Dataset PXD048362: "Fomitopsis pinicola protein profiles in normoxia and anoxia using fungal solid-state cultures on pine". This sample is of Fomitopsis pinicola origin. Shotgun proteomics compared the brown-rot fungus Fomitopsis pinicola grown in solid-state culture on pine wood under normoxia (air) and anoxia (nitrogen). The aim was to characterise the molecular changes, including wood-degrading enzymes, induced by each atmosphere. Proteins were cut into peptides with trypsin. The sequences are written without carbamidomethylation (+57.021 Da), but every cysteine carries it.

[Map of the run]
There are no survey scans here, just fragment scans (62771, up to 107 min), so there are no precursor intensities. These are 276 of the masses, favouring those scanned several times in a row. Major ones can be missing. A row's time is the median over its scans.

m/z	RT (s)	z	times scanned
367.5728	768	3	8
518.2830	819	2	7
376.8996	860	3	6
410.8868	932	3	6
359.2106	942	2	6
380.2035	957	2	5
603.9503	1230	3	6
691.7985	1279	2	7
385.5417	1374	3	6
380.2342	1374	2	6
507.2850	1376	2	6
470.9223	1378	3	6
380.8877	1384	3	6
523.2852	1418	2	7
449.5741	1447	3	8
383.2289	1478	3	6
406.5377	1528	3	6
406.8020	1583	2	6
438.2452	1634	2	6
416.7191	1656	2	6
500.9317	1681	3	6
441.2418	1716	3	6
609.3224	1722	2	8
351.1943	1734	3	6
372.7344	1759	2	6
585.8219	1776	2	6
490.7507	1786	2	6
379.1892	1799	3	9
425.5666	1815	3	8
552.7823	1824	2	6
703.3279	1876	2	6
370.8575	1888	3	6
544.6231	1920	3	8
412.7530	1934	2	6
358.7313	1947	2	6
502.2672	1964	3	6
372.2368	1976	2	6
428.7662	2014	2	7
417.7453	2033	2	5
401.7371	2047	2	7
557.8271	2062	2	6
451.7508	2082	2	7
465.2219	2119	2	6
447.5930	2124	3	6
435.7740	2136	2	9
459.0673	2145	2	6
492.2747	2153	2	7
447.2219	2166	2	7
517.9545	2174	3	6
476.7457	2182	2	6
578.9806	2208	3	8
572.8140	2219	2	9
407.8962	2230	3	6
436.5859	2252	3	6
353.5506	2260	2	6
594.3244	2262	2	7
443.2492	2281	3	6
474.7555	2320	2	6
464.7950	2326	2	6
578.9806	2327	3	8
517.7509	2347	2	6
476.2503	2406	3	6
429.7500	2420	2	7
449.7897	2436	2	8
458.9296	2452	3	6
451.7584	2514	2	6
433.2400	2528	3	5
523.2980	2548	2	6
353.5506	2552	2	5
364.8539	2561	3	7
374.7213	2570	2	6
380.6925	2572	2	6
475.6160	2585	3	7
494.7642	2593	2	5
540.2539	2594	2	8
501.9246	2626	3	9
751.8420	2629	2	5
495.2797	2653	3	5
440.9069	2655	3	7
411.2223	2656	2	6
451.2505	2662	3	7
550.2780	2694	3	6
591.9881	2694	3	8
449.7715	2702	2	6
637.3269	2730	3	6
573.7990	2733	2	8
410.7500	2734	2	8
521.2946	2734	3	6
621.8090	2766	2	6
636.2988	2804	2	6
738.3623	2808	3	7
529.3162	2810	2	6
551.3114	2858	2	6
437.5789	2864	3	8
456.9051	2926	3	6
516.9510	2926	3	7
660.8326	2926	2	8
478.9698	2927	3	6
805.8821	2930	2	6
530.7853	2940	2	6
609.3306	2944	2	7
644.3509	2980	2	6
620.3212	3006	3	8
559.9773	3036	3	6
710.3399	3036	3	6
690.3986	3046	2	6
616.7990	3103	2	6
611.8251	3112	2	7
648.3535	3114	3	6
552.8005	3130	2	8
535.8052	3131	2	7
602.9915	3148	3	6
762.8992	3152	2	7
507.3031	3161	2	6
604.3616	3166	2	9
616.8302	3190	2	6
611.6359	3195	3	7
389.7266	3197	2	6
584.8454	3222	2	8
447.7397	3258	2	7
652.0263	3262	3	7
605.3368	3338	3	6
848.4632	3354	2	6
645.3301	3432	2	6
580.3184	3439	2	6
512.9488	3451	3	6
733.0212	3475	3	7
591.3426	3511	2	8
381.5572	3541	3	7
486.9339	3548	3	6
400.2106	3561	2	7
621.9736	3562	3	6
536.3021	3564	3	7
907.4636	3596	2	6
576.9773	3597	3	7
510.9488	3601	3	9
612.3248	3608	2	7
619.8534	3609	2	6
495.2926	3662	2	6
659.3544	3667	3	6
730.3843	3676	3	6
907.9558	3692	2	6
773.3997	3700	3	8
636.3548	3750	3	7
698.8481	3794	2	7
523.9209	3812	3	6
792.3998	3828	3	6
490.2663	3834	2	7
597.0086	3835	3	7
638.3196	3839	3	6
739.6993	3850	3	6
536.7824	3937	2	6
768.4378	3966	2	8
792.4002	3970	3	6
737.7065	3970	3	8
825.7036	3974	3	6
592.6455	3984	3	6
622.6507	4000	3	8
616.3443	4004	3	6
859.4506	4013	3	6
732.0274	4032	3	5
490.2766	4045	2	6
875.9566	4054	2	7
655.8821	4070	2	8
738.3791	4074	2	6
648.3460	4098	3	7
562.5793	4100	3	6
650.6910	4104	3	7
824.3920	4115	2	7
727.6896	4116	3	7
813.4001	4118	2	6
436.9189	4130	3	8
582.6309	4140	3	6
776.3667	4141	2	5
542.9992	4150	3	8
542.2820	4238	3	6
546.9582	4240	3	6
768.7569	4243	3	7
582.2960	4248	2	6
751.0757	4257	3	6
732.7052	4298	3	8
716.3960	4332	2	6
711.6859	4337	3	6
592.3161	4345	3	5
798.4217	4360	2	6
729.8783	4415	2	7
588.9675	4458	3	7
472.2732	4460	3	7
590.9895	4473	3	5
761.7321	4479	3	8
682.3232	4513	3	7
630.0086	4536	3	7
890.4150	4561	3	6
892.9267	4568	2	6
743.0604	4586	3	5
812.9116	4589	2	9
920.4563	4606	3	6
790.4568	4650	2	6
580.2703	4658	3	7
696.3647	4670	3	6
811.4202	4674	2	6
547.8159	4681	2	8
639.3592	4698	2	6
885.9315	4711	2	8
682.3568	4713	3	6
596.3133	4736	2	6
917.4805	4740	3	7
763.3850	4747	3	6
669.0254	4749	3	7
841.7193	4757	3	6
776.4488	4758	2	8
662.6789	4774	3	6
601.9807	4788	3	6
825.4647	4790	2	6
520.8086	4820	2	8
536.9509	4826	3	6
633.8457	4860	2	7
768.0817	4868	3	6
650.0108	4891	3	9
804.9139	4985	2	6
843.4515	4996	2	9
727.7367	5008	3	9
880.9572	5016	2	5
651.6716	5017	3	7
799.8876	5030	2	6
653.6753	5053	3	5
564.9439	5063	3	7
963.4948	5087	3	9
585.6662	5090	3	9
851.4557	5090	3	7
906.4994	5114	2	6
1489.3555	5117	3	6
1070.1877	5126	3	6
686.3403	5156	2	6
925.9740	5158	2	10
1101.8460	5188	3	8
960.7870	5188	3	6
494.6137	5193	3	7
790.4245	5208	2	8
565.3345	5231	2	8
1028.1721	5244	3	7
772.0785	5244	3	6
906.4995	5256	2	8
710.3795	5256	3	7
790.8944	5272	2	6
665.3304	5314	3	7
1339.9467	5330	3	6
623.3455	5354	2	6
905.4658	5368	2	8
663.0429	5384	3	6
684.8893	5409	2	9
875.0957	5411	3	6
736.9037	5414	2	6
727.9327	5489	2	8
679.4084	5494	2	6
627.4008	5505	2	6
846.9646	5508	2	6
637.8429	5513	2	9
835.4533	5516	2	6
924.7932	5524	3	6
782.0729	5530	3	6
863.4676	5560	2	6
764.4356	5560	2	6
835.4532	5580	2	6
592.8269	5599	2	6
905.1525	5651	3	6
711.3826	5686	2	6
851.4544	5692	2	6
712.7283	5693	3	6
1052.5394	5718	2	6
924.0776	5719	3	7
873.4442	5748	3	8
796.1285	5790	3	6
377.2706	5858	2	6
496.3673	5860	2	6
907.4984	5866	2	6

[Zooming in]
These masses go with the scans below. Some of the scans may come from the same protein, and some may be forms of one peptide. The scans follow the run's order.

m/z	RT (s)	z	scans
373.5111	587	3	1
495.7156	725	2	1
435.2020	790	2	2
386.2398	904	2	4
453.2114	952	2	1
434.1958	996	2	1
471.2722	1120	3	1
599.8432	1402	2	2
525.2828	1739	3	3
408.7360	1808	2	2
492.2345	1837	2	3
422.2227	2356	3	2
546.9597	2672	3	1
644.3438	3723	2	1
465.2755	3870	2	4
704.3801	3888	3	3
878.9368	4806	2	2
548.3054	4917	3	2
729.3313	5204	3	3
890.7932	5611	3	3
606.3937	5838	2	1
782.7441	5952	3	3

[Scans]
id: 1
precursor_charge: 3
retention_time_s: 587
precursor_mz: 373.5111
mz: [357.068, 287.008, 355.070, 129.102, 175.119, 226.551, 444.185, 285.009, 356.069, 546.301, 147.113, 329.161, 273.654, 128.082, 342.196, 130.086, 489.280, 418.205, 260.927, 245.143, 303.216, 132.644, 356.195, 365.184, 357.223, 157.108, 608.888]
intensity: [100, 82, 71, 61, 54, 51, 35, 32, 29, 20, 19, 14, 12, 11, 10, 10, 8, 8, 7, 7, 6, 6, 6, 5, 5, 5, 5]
Ions assigned: 129.102: y1-H2O | 130.086: y1-NH3 | 147.113: y1 | 245.143: y4(2+) | 273.654: y5(2+) | 303.216: y2 | 329.161: b3 | 444.185: b4 | 489.280: y4 | 546.301: y5
Peptide: RGDDEGGERK
Probability correct: 99%

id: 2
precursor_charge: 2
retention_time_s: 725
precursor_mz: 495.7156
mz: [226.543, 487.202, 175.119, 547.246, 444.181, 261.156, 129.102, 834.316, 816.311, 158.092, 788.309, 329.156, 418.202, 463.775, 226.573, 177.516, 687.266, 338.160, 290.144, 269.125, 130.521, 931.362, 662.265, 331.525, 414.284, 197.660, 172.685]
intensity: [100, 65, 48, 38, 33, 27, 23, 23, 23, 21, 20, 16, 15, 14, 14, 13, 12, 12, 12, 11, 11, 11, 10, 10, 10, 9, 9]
Relative to scan 1, this peptide measures about 128.09 Da lighter. The peaks in common include that scan's b3 and b4. Moved by the same mass: scan 1's y2 to 175.119 (y1 here), y5 to 418.202 (y4 here).
Ions assigned: 158.092: y1-NH3 | 175.119: y1 | 329.156: b3 | 418.202: y4 | 444.181: b4 | 487.202: p-NH3(2+) | 547.246: y5 | 662.265: y6 | 687.266: b7 | 788.309: a8 | 816.311: b8 | 834.316: y8
Peptide: RGDDEGGER
Probability correct: 99%

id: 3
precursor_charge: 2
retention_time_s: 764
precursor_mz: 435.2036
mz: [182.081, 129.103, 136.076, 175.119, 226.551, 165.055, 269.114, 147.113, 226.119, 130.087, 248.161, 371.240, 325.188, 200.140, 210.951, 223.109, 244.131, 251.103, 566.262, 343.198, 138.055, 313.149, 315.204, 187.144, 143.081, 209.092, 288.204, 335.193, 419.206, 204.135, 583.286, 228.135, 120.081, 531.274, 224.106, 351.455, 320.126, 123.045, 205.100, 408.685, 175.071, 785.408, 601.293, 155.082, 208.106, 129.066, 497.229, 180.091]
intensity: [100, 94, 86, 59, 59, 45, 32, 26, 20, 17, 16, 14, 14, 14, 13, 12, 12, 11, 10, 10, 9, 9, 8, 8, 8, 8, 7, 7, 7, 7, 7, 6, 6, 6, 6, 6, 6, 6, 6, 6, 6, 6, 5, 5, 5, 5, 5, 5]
Ions assigned: 136.076: imm Y | 182.081: y1 | 226.119: b2-H2O | 244.131: b2 | 251.103: y2-H2O | 269.114: y2 | 315.204: a3 | 325.188: b3-H2O | 343.198: b3 | 583.286: b6-H2O | 601.293: b6
Peptide: DKVNGSSY
Probability correct: 90%

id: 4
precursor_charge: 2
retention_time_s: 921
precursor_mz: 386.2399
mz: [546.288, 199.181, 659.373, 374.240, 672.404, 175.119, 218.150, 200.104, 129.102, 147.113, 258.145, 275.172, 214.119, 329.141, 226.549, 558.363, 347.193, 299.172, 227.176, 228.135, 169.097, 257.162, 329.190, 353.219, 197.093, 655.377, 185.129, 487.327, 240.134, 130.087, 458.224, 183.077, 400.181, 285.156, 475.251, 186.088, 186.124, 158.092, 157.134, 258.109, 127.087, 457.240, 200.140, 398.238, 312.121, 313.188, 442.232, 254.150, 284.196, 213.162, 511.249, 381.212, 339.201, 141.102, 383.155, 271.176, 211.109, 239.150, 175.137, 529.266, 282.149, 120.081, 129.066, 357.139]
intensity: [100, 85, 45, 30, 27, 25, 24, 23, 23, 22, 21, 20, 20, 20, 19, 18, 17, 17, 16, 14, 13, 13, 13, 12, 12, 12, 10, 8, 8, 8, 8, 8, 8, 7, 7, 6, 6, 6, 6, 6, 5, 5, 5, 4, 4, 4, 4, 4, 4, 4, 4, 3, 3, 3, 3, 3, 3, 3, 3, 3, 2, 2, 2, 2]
Ions assigned: 129.102: y1-H2O | 130.087: y1-NH3 | 147.113: y1 | 186.124: a2 | 197.093: b2-NH3 | 214.119: b2 | 257.162: a3 | 258.145: y2-NH3 | 275.172: y2 | 284.196: internal AIV | 285.156: b3 | 299.172: internal NAI | 374.240: y3 | 381.212: b4-NH3 | 398.238: b4 | 487.327: y4 | 558.363: y5 | 655.377: y6-NH3 | 672.404: y6
Peptide: VNAIVQK
Probability correct: 99%

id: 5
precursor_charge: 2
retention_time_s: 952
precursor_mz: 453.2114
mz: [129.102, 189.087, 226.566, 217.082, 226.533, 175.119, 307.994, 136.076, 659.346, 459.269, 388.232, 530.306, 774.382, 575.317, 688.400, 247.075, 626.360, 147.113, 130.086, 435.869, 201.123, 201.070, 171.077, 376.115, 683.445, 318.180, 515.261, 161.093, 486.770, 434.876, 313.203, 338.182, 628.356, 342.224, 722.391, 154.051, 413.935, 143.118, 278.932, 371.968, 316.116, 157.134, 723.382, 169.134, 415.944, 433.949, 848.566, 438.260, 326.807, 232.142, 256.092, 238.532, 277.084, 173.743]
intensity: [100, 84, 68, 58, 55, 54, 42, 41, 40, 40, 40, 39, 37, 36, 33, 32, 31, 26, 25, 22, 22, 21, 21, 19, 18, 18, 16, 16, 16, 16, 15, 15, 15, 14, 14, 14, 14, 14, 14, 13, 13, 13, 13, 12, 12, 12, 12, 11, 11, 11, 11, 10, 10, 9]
Ions assigned: 175.119: y1 | 232.142: y2 | 247.075: b2 | 316.116: internal DEA | 376.115: b3 | 388.232: y4 | 459.269: y5 | 530.306: y6 | 659.346: y7 | 774.382: y8
Peptide: MDEAAGVGR
Probability correct: 99%

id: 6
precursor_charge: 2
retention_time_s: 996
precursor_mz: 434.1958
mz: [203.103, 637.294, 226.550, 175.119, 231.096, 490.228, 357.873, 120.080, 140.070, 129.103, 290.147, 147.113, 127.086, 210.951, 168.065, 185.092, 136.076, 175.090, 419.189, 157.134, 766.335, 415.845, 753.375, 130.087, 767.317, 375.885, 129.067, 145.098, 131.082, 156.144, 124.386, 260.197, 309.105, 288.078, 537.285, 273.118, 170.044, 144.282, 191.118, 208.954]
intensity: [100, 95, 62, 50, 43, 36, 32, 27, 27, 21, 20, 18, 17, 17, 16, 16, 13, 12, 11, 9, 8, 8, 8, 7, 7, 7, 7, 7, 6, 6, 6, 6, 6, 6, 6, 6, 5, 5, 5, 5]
Ions assigned: 120.080: imm F | 175.119: y1 | 203.103: a2 | 231.096: b2 | 273.118: y2-NH3 | 290.147: y2 | 419.189: y3 | 490.228: y4 | 637.294: y5 | 766.335: y6
Peptide: TEFAEDR
Probability correct: 99%

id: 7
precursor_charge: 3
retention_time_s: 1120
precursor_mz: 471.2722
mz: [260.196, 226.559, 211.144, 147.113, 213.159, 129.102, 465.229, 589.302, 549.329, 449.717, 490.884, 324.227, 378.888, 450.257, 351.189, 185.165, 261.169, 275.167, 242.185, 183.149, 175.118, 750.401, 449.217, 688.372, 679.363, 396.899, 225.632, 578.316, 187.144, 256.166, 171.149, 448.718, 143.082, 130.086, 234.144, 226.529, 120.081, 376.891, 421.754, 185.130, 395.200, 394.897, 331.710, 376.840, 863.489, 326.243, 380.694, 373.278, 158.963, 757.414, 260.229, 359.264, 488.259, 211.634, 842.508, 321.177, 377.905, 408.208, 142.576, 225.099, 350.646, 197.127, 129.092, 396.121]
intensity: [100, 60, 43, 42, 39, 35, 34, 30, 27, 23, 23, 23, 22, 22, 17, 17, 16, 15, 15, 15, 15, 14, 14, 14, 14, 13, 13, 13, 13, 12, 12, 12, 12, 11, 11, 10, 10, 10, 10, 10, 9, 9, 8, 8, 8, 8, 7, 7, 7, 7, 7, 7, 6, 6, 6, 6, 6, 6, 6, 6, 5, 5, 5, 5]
Ions assigned: 129.102: y1-H2O | 130.086: y1-NH3 | 147.113: y1 | 225.632: b4(2+) | 234.144: y2 | 275.167: b5(2+) | 321.177: y3 | 331.710: b6(2+) | 351.189: b3 | 408.208: y4 | 450.257: b4 | 465.229: y5 | 549.329: b5 | 578.316: y6 | 679.363: y7 | 750.401: y8 | 863.489: y9
Peptide: GRHVVLATIGSSSK
Probability correct: 99%

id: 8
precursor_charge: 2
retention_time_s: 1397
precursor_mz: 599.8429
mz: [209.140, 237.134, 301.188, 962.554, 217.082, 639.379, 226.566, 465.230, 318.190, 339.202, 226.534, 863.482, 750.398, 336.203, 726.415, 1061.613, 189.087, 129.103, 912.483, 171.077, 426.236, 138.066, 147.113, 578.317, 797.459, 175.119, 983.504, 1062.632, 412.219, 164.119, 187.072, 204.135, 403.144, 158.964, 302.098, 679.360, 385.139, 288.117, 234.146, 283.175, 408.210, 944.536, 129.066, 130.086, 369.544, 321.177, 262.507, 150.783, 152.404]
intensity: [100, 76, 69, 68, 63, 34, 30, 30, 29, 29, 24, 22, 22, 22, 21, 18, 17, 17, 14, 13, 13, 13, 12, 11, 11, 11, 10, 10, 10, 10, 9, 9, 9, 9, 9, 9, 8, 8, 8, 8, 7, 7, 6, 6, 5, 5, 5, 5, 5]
Against scan 7, this peptide measures about 213.12 Da lighter. Shared peaks include that scan's y2, y3, y4, y5, y6, y7, y8 and y9. Moved by the same mass: scan 7's b4 to 237.134 (b2 here), b5 to 336.203 (b3 here).
Ions assigned: 129.103: y1-H2O | 130.086: y1-NH3 | 147.113: y1 | 209.140: a2 | 234.146: y2 | 237.134: b2 | 318.190: b3-H2O | 321.177: y3 | 336.203: b3 | 408.210: y4 | 465.230: y5 | 578.317: y6 | 679.360: y7 | 750.398: y8 | 863.482: y9 | 944.536: y10-H2O | 962.554: y10 | 1061.613: y11
Peptide: HVVLATIGSSSK
Probability correct: 99%

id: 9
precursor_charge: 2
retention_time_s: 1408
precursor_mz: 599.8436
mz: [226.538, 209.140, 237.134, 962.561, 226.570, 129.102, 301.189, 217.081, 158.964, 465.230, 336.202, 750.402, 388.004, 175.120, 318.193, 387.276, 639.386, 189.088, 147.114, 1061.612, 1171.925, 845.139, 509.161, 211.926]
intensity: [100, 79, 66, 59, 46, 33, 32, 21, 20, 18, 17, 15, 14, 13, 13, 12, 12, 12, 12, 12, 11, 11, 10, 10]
Same precursor as scan 8 and at about the same time. The peaks in common include scan 8's b2, b3, y1, y5, y8, y10 and y11.
Ions assigned: 129.102: y1-H2O | 147.114: y1 | 209.140: a2 | 237.134: b2 | 318.193: b3-H2O | 336.202: b3 | 465.230: y5 | 750.402: y8 | 962.561: y10 | 1061.612: y11
Peptide: HVVLATIGSSSK
Probability correct: 99%

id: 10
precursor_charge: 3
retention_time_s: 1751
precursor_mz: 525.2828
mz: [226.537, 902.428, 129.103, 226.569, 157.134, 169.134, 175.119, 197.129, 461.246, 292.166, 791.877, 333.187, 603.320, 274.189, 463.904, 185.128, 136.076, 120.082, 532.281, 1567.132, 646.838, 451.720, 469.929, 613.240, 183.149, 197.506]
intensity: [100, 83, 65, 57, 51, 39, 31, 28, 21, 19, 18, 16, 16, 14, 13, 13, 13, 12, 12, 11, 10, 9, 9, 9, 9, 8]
Ions assigned: none made
Peptide: none found

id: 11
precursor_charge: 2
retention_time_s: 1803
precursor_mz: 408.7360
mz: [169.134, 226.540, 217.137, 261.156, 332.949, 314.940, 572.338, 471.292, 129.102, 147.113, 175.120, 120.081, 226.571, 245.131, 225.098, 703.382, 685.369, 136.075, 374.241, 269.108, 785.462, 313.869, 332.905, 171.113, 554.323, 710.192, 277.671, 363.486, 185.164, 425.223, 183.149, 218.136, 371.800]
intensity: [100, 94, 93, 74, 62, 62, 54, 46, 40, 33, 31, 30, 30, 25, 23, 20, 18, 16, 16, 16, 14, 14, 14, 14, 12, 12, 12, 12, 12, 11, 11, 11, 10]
Ions assigned: 129.102: y1-H2O | 147.113: y1 | 217.137: a2 | 245.131: b2 | 261.156: y3 | 277.671: y6-H2O(2+) | 374.241: y4 | 425.223: b4-H2O | 471.292: y5 | 554.323: y6-H2O | 572.338: y6 | 685.369: y7-H2O | 703.382: y7
Peptide: LMTPIGGK
Probability correct: 99%

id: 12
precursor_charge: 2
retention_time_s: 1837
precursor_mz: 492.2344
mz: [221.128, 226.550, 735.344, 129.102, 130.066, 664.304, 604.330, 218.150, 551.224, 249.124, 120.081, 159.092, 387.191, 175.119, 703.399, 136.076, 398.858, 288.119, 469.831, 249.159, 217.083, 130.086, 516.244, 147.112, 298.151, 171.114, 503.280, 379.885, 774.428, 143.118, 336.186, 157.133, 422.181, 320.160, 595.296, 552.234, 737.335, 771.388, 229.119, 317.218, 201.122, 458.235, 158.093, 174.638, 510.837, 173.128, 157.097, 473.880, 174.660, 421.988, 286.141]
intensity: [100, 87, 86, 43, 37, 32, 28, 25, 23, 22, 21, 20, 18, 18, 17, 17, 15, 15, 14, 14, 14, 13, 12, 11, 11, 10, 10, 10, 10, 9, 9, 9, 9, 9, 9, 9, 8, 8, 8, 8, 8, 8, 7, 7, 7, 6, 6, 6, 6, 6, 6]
Ions assigned: 120.081: imm F | 158.093: y1-NH3 | 175.119: y1 | 221.128: a2 | 249.124: b2 | 320.160: b3 | 422.181: y3 | 551.224: y4 | 664.304: y5 | 735.344: y6
Peptide: TFAIECSR
Probability correct: 99%
Likely co-fragmented peptide: VGNKNWAVTDAVAK/3 at m/z 491.60, with 147.112: y1 | 157.097: b2 | 218.150: y2 | 317.218: y3 | 503.280: y5 | 604.330: y6 | 703.399: y7

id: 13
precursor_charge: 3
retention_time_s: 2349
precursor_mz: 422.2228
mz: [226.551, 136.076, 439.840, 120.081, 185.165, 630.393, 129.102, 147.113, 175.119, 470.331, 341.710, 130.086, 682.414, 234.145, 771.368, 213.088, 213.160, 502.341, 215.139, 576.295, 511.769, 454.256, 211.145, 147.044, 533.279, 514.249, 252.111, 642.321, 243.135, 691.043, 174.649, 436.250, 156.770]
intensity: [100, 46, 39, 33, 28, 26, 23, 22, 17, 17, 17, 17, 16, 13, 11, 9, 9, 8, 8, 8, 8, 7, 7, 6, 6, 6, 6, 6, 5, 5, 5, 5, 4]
Ions assigned: 120.081: imm F | 129.102: y1-H2O | 130.086: y1-NH3 | 147.113: y1 | 215.139: a2 | 234.145: y2 | 243.135: b2 | 454.256: y8(2+) | 511.769: y9(2+) | 576.295: y10(2+) | 771.368: b7
Peptide: LEDARDALFSK
Probability correct: 99%

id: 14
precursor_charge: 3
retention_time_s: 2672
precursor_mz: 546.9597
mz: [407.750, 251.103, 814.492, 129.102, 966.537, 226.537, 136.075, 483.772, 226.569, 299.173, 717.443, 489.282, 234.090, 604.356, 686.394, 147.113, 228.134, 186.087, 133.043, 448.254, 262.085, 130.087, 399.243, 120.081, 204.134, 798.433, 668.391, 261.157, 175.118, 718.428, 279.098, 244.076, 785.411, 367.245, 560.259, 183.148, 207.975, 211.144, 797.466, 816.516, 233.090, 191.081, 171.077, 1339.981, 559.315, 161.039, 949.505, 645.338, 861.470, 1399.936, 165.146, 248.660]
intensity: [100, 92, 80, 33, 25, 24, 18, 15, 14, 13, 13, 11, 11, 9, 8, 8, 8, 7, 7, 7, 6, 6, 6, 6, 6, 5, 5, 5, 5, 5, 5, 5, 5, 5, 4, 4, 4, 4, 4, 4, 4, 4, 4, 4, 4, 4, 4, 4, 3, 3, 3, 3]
Ions assigned: 129.102: y1-H2O | 130.087: y1-NH3 | 133.043: a1 | 147.113: y1 | 234.090: a2 | 244.076: b2-H2O | 261.157: y2 | 262.085: b2 | 483.772: y9(2+) | 949.505: y9-NH3 | 966.537: y9
Peptide: CTLNAIPASHSLLNK
Probability correct: 90%

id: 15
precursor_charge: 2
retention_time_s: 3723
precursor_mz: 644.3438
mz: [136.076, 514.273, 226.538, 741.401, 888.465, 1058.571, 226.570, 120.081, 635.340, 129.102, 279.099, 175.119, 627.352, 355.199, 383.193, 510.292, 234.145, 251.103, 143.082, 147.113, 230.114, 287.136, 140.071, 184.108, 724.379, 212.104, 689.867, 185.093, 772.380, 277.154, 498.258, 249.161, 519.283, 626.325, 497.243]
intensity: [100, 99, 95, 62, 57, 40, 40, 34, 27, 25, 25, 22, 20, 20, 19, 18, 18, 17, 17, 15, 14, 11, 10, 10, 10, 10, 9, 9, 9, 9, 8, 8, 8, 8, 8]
Ions assigned: 120.081: imm F | 175.119: y1 | 212.104: b2-H2O | 230.114: b2 | 287.136: b3 | 383.193: b4-NH3 | 497.243: y5-NH3 | 514.273: y5 | 627.352: y6 | 635.340: p-H2O(2+) | 724.379: y7-NH3 | 741.401: y7 | 888.465: y8 | 1058.571: y10
Peptide: QTGLFNLPGANR
Probability correct: 99%

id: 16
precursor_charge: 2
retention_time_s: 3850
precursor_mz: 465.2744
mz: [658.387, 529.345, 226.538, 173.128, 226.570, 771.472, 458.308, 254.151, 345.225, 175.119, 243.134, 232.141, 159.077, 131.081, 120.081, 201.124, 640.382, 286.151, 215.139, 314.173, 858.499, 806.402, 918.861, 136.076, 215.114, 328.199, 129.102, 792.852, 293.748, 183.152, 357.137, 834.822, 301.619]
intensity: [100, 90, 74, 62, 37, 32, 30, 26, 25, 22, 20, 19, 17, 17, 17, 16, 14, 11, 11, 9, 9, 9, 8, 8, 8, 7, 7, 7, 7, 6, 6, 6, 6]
Ions assigned: 131.081: a2 | 159.077: b2 | 173.128: internal SL-CO | 175.119: y1 | 201.124: internal SL | 215.114: y2-NH3 | 215.139: internal LE-CO | 232.141: y2 | 243.134: internal LE | 254.151: b3-H2O | 314.173: internal LEA | 328.199: y3-NH3 | 345.225: y3 | 458.308: y4 | 529.345: y5 | 640.382: y6-H2O | 658.387: y6 | 771.472: y7 | 858.499: y8
Peptide: ASLEALLGR
Probability correct: 99%

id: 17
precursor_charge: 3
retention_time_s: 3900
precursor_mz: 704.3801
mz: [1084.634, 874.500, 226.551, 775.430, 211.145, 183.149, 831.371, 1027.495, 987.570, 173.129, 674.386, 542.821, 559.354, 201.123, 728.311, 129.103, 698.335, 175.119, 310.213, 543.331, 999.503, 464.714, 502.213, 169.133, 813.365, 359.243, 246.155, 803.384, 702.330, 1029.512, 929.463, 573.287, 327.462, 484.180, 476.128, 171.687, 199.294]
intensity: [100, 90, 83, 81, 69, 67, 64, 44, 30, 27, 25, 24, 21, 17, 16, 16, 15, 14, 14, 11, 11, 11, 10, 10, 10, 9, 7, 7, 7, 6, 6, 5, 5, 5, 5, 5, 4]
Ions assigned: 173.129: a2 | 175.119: y1 | 183.149: internal PL-CO | 201.123: b2 | 211.145: internal PL | 246.155: y2 | 310.213: internal VPL | 359.243: y3 | 464.714: b8(2+) | 502.213: internal EKDE | 542.821: y10(2+) | 559.354: y5 | 573.287: b5 | 674.386: y6 | 702.330: b6 | 775.430: y7 | 813.365: b7-H2O | 831.371: b7 | 874.500: y8 | 999.503: a9 | 1027.495: b9 | 1084.634: y10
Peptide: SLEKDEEPVPLVTDTVIAR
Probability correct: 99%

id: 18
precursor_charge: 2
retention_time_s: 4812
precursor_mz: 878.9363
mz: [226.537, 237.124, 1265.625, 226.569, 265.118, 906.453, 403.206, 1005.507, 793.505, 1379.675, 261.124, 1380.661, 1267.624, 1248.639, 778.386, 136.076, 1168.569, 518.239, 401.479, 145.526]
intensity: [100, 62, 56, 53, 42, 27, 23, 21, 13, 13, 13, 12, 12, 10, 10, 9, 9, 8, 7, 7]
Ions assigned: 136.076: imm Y | 237.124: a2 | 261.124: internal PY | 265.118: b2 | 403.206: y4 | 518.239: y5 | 778.386: y7 | 906.453: y8 | 1005.507: y9 | 1168.569: y10 | 1265.625: y11 | 1379.675: y12
Peptide: TYINPYVQFIDGGNR
Probability correct: 99%

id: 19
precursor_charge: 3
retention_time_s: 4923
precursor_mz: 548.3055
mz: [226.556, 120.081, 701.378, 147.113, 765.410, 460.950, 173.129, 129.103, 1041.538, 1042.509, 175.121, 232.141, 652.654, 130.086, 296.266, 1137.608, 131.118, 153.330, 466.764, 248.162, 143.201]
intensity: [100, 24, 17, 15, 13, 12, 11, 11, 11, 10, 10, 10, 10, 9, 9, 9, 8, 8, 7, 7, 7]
Ions assigned: none made
Peptide: no confident match

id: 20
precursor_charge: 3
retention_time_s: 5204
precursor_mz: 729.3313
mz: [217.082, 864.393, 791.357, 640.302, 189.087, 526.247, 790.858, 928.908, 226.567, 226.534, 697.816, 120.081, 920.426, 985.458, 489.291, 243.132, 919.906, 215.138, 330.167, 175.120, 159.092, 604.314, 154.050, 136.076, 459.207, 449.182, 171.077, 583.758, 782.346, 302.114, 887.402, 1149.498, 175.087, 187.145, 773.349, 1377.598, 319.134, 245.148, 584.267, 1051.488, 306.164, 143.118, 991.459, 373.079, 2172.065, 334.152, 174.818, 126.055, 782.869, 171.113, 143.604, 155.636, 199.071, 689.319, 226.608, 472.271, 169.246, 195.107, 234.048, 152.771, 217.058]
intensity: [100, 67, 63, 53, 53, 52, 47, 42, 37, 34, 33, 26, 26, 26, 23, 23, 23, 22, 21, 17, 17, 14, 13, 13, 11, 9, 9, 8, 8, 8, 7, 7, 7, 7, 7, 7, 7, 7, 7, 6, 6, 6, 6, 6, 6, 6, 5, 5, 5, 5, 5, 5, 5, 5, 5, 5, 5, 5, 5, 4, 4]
Ions assigned: 120.081: imm F | 159.092: imm W | 175.120: y1 | 189.087: a2 | 199.071: b2-H2O | 215.138: internal EL-CO | 217.082: b2 | 243.132: internal EL | 245.148: y4(2+) | 302.114: internal WD | 330.167: b3 | 334.152: internal FW | 449.182: internal FWD | 459.207: b4 | 489.291: y4 | 526.247: y9(2+) | 583.758: y10(2+) | 604.314: y5 | 640.302: y11(2+) | 697.816: y12(2+) | 773.349: y7-NH3 | 782.346: y13-NH3(2+) | 790.858: y13(2+) | 791.357: y13(2+)+i | 864.393: y14(2+) | 887.402: y8-NH3 | 919.906: y15-H2O(2+) | 928.908: y15(2+) | 985.458: y16(2+) | 1051.488: y9 | 1149.498: y10-NH3 | 1377.598: y12-NH3
Peptide: SELEFWDLDFNADDTGRR
Probability correct: 99%

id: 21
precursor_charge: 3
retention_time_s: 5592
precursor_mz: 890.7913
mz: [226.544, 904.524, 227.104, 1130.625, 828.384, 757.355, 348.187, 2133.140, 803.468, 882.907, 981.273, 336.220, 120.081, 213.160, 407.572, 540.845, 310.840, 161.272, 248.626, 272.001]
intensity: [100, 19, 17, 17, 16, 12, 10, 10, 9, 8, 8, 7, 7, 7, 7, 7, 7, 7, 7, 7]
Ions assigned: 120.081: imm F | 348.187: y3 | 757.355: y6 | 803.468: b7 | 828.384: y7 | 904.524: b8 | 1130.625: b10
Peptide: RLYIGSITPEINEQNLADFFNSK picked at isotope +1
Probability correct: 90%

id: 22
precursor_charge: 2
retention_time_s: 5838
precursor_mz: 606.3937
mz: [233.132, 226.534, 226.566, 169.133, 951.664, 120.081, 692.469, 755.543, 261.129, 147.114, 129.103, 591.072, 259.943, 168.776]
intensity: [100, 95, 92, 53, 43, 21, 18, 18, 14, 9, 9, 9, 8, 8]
Ions assigned: 129.103: y1-H2O | 147.114: y1 | 233.132: a2 | 261.129: b2 | 755.543: y7 | 951.664: y9
Peptide: M(ox)LPVLVLGLLK
Probability correct: 90%

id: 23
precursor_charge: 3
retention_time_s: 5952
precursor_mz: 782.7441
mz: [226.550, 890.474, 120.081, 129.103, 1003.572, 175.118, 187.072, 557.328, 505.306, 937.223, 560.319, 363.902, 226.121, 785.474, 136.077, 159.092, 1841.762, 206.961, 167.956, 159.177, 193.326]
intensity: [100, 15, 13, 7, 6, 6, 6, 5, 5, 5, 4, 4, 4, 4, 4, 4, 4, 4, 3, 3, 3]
Ions assigned: 120.081: imm F | 136.077: imm Y | 175.118: y1 | 187.072: b2 | 890.474: y7 | 1003.572: y8
Peptide: DAVPQLIMDVFNLPNYEVLR
Probability correct: 60%

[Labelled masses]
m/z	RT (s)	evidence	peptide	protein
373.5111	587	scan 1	RGDDEGGERK	Splicing factor U2AF subunit (S8F6M9)
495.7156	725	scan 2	RGDDEGGER	Splicing factor U2AF subunit (S8F6M9)
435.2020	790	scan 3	DKVNGSSY	WW domain-containing protein (S8EGH5)
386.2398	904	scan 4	VNAIVQK	WW domain-containing protein (S8EGH5)
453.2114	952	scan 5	MDEAAGVGR	Splicing factor U2AF subunit (S8F6M9)
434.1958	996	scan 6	TEFAEDR	PRT1
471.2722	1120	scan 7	GRHVVLATIGSSSK	PRT1
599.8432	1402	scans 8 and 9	HVVLATIGSSSK	PRT1
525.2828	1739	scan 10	no label	-
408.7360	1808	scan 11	LMTPIGGK	WW domain-containing protein (S8EGH5)
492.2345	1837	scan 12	TFAIECSR	WW domain-containing protein (S8EGH5)
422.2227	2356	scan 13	LEDARDALFSK	WW domain-containing protein (S8EGH5)
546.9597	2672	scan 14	CTLNAIPASHSLLNK	WW domain-containing protein (S8EGH5)
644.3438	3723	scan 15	QTGLFNLPGANR	Splicing factor U2AF subunit (S8F6M9)
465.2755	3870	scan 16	ASLEALLGR	WW domain-containing protein (S8EGH5)
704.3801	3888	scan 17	SLEKDEEPVPLVTDTVIAR	WW domain-containing protein (S8EGH5)
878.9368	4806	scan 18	TYINPYVQFIDGGNR	WW domain-containing protein (S8EGH5)
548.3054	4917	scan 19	no label	-
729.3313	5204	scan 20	SELEFWDLDFNADDTGRR	PRT1
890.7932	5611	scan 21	RLYIGSITPEINEQNLADFFNSK picked at isotope +1	Splicing factor U2AF subunit (S8F6M9)
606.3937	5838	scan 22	M(ox)LPVLVLGLLK	WW domain-containing protein (S8EGH5)
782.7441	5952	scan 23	DAVPQLIMDVFNLPNYEVLR (uncertain)	WW domain-containing protein (S8EGH5), if the peptide is right

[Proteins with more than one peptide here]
- Scans 1, 2, 5, 15 and 21: 5 peptides of Splicing factor U2AF subunit (FOMPIDRAFT_1134127, S8F6M9, Fomitopsis schrenkii). These scans cover residues 12-21, 73-84, 121-143 and 407-415 of its 475 residues.
- Scans 3, 4, 11, 12, 13, 14, 16, 17, 18 and 22: 10 peptides of WW domain-containing protein (FOMPIDRAFT_162140, S8EGH5, Fomitopsis schrenkii). These scans cover residues 223-237, 251-269, 275-289, 434-442, 467-474, 517-524, 700-710, 741-751, 877-883 and 935-942 of its 942 residues. Scan 23 may belong here too.
- Scans 6, 7, 8, 9 and 20: 4 peptides of Eukaryotic translation initiation factor 3 subunit B (PRT1, S8E830, Fomitopsis schrenkii). These scans cover residues 531-562 and 697-703 of its 741 residues.